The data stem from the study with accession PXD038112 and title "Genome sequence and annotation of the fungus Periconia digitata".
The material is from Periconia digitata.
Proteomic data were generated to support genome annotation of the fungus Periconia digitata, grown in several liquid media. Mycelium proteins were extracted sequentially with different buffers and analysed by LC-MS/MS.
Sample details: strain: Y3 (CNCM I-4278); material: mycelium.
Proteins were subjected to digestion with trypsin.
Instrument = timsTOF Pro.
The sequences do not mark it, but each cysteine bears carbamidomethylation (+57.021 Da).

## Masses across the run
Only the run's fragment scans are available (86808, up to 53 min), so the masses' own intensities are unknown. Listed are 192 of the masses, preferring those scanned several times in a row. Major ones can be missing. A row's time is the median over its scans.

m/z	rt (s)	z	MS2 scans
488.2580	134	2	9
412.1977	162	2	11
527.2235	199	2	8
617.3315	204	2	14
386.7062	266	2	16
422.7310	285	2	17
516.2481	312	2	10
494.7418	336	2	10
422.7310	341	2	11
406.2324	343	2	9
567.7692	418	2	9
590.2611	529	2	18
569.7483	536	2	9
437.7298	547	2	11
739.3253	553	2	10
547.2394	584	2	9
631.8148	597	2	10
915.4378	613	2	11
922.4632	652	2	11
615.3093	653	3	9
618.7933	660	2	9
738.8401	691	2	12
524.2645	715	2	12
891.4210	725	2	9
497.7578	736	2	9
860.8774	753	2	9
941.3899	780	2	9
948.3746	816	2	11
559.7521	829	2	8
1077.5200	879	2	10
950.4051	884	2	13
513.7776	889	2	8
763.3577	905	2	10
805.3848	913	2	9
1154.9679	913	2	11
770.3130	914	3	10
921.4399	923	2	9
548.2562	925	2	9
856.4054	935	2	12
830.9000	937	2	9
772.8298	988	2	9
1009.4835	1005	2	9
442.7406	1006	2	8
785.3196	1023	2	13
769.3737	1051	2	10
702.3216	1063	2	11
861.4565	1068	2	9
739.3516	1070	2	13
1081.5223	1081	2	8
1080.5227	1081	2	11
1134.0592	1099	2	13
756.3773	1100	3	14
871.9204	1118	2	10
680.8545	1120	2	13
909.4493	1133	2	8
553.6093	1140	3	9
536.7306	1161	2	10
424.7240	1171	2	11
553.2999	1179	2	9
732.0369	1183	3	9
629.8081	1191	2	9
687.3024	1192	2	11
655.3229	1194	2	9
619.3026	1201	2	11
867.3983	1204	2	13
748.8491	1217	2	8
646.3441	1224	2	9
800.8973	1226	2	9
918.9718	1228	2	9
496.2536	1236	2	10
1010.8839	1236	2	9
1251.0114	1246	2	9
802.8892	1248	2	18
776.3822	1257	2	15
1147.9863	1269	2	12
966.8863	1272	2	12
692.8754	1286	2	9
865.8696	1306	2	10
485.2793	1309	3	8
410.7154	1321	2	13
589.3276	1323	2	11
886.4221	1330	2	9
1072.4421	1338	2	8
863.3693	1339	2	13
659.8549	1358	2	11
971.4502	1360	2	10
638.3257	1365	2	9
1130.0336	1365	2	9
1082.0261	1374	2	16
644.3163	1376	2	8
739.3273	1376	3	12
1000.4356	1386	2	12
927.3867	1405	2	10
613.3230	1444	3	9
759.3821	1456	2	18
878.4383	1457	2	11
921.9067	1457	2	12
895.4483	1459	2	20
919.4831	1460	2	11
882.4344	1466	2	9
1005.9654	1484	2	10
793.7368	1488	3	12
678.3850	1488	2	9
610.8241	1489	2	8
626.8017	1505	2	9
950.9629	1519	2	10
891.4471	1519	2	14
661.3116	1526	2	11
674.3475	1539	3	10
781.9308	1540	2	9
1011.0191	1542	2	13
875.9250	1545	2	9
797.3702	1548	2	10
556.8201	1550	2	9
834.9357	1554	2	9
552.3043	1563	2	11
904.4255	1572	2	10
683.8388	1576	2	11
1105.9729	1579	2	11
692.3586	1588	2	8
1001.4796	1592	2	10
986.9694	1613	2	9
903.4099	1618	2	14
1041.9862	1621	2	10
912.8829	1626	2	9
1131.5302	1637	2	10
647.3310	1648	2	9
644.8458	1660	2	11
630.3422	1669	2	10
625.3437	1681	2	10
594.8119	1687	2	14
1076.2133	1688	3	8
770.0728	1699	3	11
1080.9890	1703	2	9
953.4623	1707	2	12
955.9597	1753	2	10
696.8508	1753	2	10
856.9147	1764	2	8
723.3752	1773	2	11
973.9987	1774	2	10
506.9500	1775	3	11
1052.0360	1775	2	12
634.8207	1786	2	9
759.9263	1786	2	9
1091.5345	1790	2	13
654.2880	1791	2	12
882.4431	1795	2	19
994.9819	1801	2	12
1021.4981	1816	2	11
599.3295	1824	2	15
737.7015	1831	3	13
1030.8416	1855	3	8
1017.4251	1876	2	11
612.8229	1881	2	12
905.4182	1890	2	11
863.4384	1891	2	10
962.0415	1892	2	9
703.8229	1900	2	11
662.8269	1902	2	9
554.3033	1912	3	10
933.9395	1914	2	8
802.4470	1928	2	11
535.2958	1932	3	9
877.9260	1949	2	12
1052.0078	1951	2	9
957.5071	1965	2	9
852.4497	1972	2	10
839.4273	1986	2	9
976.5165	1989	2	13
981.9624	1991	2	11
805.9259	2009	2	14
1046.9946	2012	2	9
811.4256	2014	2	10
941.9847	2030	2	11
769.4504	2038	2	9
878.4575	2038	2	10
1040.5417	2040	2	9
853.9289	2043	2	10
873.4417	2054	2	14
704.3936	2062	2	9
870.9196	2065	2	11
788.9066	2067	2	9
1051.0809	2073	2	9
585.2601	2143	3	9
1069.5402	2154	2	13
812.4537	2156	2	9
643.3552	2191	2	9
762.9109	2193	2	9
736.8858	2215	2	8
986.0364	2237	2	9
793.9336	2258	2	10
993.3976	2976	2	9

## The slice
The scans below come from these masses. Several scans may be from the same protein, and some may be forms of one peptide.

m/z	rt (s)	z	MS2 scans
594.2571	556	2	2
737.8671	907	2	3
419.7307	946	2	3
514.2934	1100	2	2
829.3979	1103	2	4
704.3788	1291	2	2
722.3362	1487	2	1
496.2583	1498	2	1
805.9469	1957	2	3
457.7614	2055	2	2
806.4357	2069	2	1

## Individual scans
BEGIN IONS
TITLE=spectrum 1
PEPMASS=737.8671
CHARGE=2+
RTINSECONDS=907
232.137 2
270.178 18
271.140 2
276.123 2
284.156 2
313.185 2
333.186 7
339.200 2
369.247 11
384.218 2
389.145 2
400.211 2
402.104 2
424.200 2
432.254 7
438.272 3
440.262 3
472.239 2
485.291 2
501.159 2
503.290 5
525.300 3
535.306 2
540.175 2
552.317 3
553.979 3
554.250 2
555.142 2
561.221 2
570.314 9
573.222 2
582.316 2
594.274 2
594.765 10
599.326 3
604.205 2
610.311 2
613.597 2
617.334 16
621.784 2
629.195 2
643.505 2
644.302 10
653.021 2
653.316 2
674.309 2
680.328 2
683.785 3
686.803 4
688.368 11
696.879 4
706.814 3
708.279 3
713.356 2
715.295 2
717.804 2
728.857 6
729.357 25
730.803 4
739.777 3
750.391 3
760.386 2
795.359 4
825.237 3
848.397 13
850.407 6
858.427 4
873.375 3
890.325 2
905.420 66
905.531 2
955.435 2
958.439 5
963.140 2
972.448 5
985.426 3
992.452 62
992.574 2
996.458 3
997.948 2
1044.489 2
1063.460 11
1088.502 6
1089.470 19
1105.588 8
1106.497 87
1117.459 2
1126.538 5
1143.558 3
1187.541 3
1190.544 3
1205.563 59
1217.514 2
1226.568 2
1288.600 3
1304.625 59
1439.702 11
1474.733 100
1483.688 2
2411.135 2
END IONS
Sequence: AVVVNSGCANAVTGR [secure]
From: Arginine biosynthesis bifunctional protein ArgJ, mitochondrial (PDIGIT_LOCUS7009, A0A9W4UFB0)
Assigned peaks: 1474.733 [precursor]; 1106.497 [y11]; 905.420 [y9]; 992.452 [y10]; 1205.563 [y12]; 1304.625 [y13]; 729.357 [precursor-NH3²⁺]; 1089.470 [y11-NH3]; 270.178 [b3]; 617.334 [y6]; 848.397 [y8]; 688.368 [y7]; 369.247 [b4]; 644.302 [y13-NH3²⁺]; 594.765 [y12-NH3²⁺]; 570.314 [b6]; 432.254 [y4]; 333.186 [y3]; 728.857 [precursor-H2O²⁺]; 972.448 [b10]; 503.290 [y5]; 1187.541 [y12-H2O]; 599.326 [y6-H2O]; 552.317 [b6-H2O]; 594.274 [y12-H2O²⁺]; 1226.568 [b13-NH3]; 232.137 [y2]; 610.311 [b7-NH3]; 313.185 [int. VVN]; 955.435 [b10-NH3]

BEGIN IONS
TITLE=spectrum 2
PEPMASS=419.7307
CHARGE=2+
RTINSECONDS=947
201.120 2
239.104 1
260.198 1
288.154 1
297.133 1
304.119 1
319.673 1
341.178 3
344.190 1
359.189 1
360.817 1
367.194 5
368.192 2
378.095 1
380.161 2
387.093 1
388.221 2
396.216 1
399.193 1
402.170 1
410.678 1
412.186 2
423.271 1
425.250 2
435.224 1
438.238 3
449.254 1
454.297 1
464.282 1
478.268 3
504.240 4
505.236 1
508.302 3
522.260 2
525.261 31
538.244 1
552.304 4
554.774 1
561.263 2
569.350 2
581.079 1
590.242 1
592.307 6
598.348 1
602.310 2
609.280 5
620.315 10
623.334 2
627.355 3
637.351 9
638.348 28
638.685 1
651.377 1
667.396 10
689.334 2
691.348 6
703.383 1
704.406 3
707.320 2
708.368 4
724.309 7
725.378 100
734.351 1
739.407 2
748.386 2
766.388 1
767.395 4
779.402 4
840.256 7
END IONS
Sequence: ISISAYGK [secure]
From: Phosphoketolase (PDIGIT_LOCUS8069, A0A9W4UGN9)
Assigned peaks: 725.378 [y7]; 525.261 [y5]; 638.348 [y6]; 367.194 [y3]; 708.368 [y7-NH3]; 438.238 [y4]; 201.120 [b2]; 359.189 [int. SISA]; 288.154 [int. SIS]; 319.673 [y6²⁺]

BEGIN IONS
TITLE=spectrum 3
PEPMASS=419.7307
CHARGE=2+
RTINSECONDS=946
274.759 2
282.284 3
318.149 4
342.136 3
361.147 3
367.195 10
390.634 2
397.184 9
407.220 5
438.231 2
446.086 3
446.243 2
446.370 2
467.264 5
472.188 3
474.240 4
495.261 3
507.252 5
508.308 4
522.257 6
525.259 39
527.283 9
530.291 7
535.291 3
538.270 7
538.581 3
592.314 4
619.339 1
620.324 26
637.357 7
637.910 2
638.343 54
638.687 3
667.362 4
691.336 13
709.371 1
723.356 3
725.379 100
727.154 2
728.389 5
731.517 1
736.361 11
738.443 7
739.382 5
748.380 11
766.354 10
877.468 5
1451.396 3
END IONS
Same precursor as scan 2 and at about the same time. Recurring here: that scan's y3, y4, y5, y6 and y7.
Sequence: ISISAYGK [secure]
From: Phosphoketolase (PDIGIT_LOCUS8069, A0A9W4UGN9)
Assigned peaks: 725.379 [y7]; 638.343 [y6]; 525.259 [y5]; 620.324 [y6-H2O]; 367.195 [y3]; 507.252 [y5-H2O]; 438.231 [y4]

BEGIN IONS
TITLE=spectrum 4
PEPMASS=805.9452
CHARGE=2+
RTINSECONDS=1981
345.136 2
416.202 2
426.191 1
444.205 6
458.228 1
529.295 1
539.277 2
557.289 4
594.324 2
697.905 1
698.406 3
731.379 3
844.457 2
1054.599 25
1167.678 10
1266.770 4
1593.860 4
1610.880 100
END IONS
Sequence: TDGAVLPILHLNGYK [secure]
From: Phosphoketolase (PDIGIT_LOCUS8069, A0A9W4UGN9)
Assigned peaks: 1610.880 [precursor]; 1054.599 [y9]; 1167.678 [y10]; 444.205 [b5]; 557.289 [b6]; 731.379 [y6]; 539.277 [b6-H2O]; 594.324 [y5]; 844.457 [y7]; 345.136 [b4]; 697.905 [y13²⁺]; 426.191 [b5-H2O]; 529.295 [a6]

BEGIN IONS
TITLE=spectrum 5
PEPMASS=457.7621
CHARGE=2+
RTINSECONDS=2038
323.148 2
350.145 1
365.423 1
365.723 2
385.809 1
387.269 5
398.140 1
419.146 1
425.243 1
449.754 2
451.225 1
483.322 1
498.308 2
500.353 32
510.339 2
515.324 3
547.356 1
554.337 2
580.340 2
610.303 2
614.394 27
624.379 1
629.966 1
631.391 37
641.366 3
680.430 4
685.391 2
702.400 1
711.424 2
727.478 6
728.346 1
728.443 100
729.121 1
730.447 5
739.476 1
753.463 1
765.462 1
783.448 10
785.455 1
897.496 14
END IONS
Sequence: WPMIVLR [probable]
From: Phosphoketolase (PDIGIT_LOCUS8069, A0A9W4UGN9)
Assigned peaks: 728.443 [y6]; 631.391 [y5]; 500.353 [y4]; 387.269 [y3]; 711.424 [y6-NH3]; 554.337 [int. PMIVL]; 483.322 [y4-NH3]

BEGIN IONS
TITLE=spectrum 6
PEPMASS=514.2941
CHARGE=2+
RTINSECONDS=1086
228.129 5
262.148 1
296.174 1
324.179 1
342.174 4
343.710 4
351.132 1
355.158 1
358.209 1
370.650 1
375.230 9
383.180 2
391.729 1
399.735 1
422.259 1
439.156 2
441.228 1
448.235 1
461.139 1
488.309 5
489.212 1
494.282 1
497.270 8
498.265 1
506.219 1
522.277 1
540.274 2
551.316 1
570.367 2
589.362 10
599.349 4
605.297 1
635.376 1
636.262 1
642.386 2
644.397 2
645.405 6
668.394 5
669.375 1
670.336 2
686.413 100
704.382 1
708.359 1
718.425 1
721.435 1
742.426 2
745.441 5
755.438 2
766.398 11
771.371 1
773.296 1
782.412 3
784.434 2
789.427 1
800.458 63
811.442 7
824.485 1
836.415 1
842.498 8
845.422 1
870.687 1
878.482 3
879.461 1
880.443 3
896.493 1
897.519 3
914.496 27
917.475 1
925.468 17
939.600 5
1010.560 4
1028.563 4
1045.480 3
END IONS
Sequence: INNPTLLSR [secure]
From: Phosphoketolase (PDIGIT_LOCUS8069, A0A9W4UGN9)
Assigned peaks: 686.413 [y6]; 800.458 [y7]; 914.496 [y8]; 589.362 [y5]; 375.230 [y3]; 488.309 [y4]; 228.129 [b2]; 343.710 [y6²⁺]; 342.174 [b3]; 540.274 [b5]; 358.209 [y3-NH3]; 391.729 [y7-H2O²⁺]; 896.493 [y8-H2O]; 262.148 [y2]

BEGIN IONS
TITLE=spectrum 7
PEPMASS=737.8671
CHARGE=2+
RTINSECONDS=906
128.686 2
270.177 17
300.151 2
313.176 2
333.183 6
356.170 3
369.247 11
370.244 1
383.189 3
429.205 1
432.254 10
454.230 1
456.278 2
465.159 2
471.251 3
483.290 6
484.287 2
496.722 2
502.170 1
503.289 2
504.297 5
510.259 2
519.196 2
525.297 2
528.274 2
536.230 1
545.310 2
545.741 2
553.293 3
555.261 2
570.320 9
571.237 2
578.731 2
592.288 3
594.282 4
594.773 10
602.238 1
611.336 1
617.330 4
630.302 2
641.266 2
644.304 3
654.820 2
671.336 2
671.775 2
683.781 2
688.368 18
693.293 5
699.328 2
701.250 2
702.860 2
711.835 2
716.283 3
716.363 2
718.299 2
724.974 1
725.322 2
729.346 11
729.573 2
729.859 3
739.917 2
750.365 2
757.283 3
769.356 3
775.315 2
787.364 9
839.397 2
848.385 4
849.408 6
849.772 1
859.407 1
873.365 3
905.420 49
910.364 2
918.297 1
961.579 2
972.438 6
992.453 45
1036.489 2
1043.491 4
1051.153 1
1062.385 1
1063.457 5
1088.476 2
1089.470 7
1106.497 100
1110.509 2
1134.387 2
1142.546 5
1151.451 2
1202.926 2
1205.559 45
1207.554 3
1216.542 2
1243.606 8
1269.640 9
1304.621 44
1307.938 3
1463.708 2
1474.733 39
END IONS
The same precursor as scan 1 and at about the same time. Shared peaks include that scan's y6, y7, y8, y9, y10, y11, y12 and y13.
Sequence: AVVVNSGCANAVTGR [secure]
From: Arginine biosynthesis bifunctional protein ArgJ, mitochondrial (PDIGIT_LOCUS7009, A0A9W4UFB0)
Assigned peaks: 1106.497 [y11]; 905.420 [y9]; 1205.559 [y12]; 992.453 [y10]; 1304.621 [y13]; 1474.733 [precursor]; 688.368 [y7]; 270.177 [b3]; 369.247 [b4]; 729.346 [precursor-NH3²⁺]; 432.254 [y4]; 594.773 [y12-NH3²⁺]; 570.320 [b6]; 787.364 [b8]; 1243.606 [b13]; 1089.470 [y11-NH3]; 333.183 [y3]; 972.438 [b10]; 483.290 [b5]; 1142.546 [b12]; 1043.491 [b11]; 848.385 [y8]; 594.282 [y12-H2O²⁺]; 617.330 [y6]; 769.356 [b8-H2O]; 553.293 [b6-NH3]; 644.304 [y13-NH3²⁺]; 671.336 [y7-NH3]; 1088.476 [y11-H2O]; 496.722 [y10²⁺]; 503.289 [y5]

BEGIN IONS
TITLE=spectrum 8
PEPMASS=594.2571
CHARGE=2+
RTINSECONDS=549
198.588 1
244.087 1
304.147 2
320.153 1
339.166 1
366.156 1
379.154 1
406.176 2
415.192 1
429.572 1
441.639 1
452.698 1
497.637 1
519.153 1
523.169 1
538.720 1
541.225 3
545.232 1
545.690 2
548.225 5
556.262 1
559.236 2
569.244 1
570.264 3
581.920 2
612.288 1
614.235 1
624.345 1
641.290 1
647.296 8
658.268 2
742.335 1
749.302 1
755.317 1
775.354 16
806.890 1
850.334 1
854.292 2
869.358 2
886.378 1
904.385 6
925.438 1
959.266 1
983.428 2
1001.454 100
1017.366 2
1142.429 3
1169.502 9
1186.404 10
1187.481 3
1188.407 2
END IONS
Sequence: GEPEQVDEER [secure]
From: Arginine biosynthesis bifunctional protein ArgJ, mitochondrial (PDIGIT_LOCUS7009, A0A9W4UFB0)
Assigned peaks: 1001.454 [y8]; 775.354 [y6]; 647.296 [y5]; 904.385 [y7]; 548.225 [y4]; 541.225 [b5]; 983.428 [y8-H2O]; 452.698 [y7²⁺]; 415.192 [y3-H2O]; 755.317 [b7]; 886.378 [y7-H2O]

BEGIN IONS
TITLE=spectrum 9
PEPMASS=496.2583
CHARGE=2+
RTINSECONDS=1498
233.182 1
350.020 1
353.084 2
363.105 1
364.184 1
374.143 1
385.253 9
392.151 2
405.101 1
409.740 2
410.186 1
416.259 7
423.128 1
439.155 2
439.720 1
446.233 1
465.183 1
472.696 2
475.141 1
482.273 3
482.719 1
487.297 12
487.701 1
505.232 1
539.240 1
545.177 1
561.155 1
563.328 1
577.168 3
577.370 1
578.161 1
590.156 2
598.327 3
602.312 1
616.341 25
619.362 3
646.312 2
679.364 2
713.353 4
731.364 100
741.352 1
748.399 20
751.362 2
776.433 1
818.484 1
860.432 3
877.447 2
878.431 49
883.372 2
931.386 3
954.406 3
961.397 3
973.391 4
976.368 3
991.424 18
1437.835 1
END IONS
Sequence: LFDEAGALR [secure]
From: Phosphoketolase (PDIGIT_LOCUS8069, A0A9W4UGN9)
Assigned peaks: 731.364 [y7]; 878.431 [y8]; 616.341 [y6]; 487.297 [y5]; 416.259 [y4]; 713.353 [y7-H2O]; 598.327 [y6-H2O]; 860.432 [y8-H2O]; 439.720 [y8²⁺]; 505.232 [b4]

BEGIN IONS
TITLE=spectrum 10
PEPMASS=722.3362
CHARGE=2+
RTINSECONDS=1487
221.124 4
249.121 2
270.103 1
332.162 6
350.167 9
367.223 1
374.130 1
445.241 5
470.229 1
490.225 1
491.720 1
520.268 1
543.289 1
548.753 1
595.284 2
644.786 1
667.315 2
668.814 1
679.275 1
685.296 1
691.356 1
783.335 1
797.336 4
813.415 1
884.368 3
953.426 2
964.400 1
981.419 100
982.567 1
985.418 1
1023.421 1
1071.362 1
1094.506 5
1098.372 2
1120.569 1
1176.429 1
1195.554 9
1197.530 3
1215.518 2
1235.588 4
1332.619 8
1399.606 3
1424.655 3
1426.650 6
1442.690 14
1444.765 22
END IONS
Sequence: TFTLPSSDQEYR [secure]
From: Arginine biosynthesis bifunctional protein ArgJ, mitochondrial (PDIGIT_LOCUS7009, A0A9W4UFB0)
Assigned peaks: 981.419 [y8]; 1195.554 [y10]; 350.167 [b3]; 332.162 [b3-H2O]; 1094.506 [y9]; 445.241 [b4-H2O]; 221.124 [a2]; 797.336 [y6]; 884.368 [y7]; 249.121 [b2]; 595.284 [y4]; 964.400 [y8-NH3]

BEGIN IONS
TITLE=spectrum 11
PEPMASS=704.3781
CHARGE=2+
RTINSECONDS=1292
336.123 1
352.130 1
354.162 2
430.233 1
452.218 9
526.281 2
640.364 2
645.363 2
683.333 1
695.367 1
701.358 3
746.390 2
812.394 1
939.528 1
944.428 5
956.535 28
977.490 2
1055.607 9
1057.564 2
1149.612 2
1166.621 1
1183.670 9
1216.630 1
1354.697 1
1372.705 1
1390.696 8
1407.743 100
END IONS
Sequence: SHQVPITDVLGNK [secure]
From: Phosphoketolase (PDIGIT_LOCUS8069, A0A9W4UGN9)
Assigned peaks: 1407.743 [precursor]; 956.535 [y9]; 452.218 [b4]; 1055.607 [y10]; 1183.670 [y11]; 746.390 [y7]; 526.281 [int. PITDV]; 645.363 [y6]; 977.490 [b9]; 695.367 [precursor-H2O²⁺]; 336.123 [b3-NH3]; 939.528 [y9-NH3]; 1166.621 [y11-NH3]

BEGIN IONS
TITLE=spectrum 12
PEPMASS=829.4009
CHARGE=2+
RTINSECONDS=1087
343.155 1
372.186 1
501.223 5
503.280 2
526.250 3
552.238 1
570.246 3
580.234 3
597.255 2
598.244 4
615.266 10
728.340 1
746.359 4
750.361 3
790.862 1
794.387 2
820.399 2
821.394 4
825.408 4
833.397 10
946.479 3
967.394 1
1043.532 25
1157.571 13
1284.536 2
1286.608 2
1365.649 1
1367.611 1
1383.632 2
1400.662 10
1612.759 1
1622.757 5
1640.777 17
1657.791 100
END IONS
Sequence: ASVNENPLSNEEVQK [secure]
From: Phosphoketolase (PDIGIT_LOCUS8069, A0A9W4UGN9)
Assigned peaks: 1657.791 [precursor]; 1043.532 [y9]; 1157.571 [y10]; 615.266 [b6]; 1400.662 [y12]; 833.397 [y7]; 501.223 [b5]; 746.359 [y6]; 598.244 [b6-NH3]; 825.408 [b8]; 750.361 [y13²⁺]; 946.479 [y8]; 1383.632 [b13]; 597.255 [b6-H2O]; 820.399 [precursor-H2O²⁺]; 1286.608 [y11]; 503.280 [y4]; 372.186 [b4]

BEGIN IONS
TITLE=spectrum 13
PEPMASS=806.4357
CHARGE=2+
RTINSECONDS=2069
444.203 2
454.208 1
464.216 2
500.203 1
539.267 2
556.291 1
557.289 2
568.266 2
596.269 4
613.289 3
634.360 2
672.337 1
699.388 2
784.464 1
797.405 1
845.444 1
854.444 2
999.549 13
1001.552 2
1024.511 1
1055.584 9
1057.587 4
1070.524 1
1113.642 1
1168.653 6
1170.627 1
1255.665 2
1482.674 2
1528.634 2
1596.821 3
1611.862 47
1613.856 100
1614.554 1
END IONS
Sequence: no reliable match

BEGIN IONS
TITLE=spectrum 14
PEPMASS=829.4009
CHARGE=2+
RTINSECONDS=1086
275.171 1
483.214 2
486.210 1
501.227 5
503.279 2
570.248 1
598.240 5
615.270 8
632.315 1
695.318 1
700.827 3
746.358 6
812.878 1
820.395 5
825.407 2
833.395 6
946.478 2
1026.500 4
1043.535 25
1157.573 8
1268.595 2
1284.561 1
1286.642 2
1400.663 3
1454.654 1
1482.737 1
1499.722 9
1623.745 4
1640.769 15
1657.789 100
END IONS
Same precursor as scan 12 and at about the same time. Shared peaks include scan 12's b8, y4, y6, y7, y8, y9, y10 and y12.
Sequence: ASVNENPLSNEEVQK [secure]
From: Phosphoketolase (PDIGIT_LOCUS8069, A0A9W4UGN9)
Assigned peaks: 1657.789 [precursor]; 1043.535 [y9]; 1499.722 [y13]; 615.270 [b6]; 1157.573 [y10]; 833.395 [y7]; 746.358 [y6]; 598.240 [b6-NH3]; 820.395 [precursor-H2O²⁺]; 501.227 [b5]; 1026.500 [y9-NH3]; 700.827 [y12²⁺]; 1400.663 [y12]; 483.214 [b5-H2O]; 825.407 [b8]; 946.478 [y8]; 503.279 [y4]; 1268.595 [y11-H2O]; 1284.561 [b12]; 632.315 [y5]; 275.171 [y2]

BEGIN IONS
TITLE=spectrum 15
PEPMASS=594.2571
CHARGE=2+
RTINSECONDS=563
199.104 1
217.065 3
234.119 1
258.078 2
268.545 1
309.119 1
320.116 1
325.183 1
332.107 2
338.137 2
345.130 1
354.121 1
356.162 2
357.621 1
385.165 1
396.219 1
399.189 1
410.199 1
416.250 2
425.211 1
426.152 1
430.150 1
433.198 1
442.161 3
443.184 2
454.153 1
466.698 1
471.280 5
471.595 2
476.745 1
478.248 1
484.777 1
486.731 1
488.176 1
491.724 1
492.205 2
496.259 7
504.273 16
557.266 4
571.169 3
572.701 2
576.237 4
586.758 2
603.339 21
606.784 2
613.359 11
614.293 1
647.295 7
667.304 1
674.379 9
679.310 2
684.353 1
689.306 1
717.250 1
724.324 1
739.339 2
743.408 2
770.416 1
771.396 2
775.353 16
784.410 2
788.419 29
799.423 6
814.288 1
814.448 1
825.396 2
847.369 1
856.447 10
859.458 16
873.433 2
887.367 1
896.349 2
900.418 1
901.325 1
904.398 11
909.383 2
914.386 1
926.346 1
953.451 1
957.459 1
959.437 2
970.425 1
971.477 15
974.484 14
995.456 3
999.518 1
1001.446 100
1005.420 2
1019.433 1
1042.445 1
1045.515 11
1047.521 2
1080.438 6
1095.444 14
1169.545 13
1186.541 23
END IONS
The same precursor as scan 8 and at about the same time. Recurring here: scan 8's y5, y6, y7 and y8.
Sequence: GEPEQVDEER [secure]
From: Arginine biosynthesis bifunctional protein ArgJ, mitochondrial (PDIGIT_LOCUS7009, A0A9W4UFB0)
Assigned peaks: 1001.446 [y8]; 775.353 [y6]; 904.398 [y7]; 647.295 [y5]; 887.367 [y7-NH3]; 433.198 [y3]
Likely co-fragmented peptide: AAADANAVGASAAK (2+, m/z 594.30): 504.273 [y6]; 603.339 [y7]; 674.379 [y8]; 788.419 [y9]; 859.458 [y10]; 974.484 [y11]; 1045.515 [y12]

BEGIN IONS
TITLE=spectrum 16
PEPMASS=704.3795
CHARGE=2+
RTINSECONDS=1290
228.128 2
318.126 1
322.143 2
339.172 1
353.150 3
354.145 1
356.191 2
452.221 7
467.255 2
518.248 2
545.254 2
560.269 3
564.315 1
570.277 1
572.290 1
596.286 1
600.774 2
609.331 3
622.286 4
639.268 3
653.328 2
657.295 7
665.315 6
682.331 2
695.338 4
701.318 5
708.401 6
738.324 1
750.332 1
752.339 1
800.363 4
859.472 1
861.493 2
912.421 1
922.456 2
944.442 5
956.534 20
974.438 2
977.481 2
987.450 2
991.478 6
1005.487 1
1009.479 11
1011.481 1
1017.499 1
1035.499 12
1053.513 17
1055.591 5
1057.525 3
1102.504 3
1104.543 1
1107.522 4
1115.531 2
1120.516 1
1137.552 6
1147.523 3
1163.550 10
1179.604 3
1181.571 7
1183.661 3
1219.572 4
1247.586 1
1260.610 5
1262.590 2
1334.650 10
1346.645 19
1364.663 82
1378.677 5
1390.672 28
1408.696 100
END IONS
The same precursor as scan 11 and at about the same time. Shared peaks include that scan's b4, b9, y9, y10 and y11.
Sequence: SHQVPITDVLGNK [probable]
From: Phosphoketolase (PDIGIT_LOCUS8069, A0A9W4UGN9)
Assigned peaks: 956.534 [y9]; 452.221 [b4]; 1055.591 [y10]; 1183.661 [y11]; 353.150 [b3]; 977.481 [b9]; 859.472 [y8]

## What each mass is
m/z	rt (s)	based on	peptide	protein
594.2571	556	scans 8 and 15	GEPEQVDEER	Arginine biosynthesis bifunctional protein ArgJ, mitochondrial (A0A9W4UFB0)
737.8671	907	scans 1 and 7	AVVVNSGCANAVTGR	Arginine biosynthesis bifunctional protein ArgJ, mitochondrial (A0A9W4UFB0)
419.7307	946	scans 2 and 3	ISISAYGK	Phosphoketolase (A0A9W4UGN9)
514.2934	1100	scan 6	INNPTLLSR	Phosphoketolase (A0A9W4UGN9)
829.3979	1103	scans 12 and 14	ASVNENPLSNEEVQK	Phosphoketolase (A0A9W4UGN9)
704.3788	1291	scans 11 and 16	SHQVPITDVLGNK	Phosphoketolase (A0A9W4UGN9)
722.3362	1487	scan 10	TFTLPSSDQEYR	Arginine biosynthesis bifunctional protein ArgJ, mitochondrial (A0A9W4UFB0)
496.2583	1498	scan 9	LFDEAGALR	Phosphoketolase (A0A9W4UGN9)
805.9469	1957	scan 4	TDGAVLPILHLNGYK	Phosphoketolase (A0A9W4UGN9)
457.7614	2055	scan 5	WPMIVLR	Phosphoketolase (A0A9W4UGN9)
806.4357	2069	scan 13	unlabelled	-

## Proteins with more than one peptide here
- Scans 1, 7, 8, 10 and 15: 3 peptides of Arginine biosynthesis bifunctional protein ArgJ, mitochondrial (PDIGIT_LOCUS7009, A0A9W4UFB0). These scans cover residues 117-131, 218-229 and 418-427 of its 472 residues.
- Scans 2, 3, 4, 5, 6, 9, 11, 12, 14 and 16: 7 peptides of Phosphoketolase (PDIGIT_LOCUS8069, A0A9W4UGN9). These scans cover residues 14-21, 24-38, 218-241, 302-308, 330-342 and 360-368 of its 813 residues.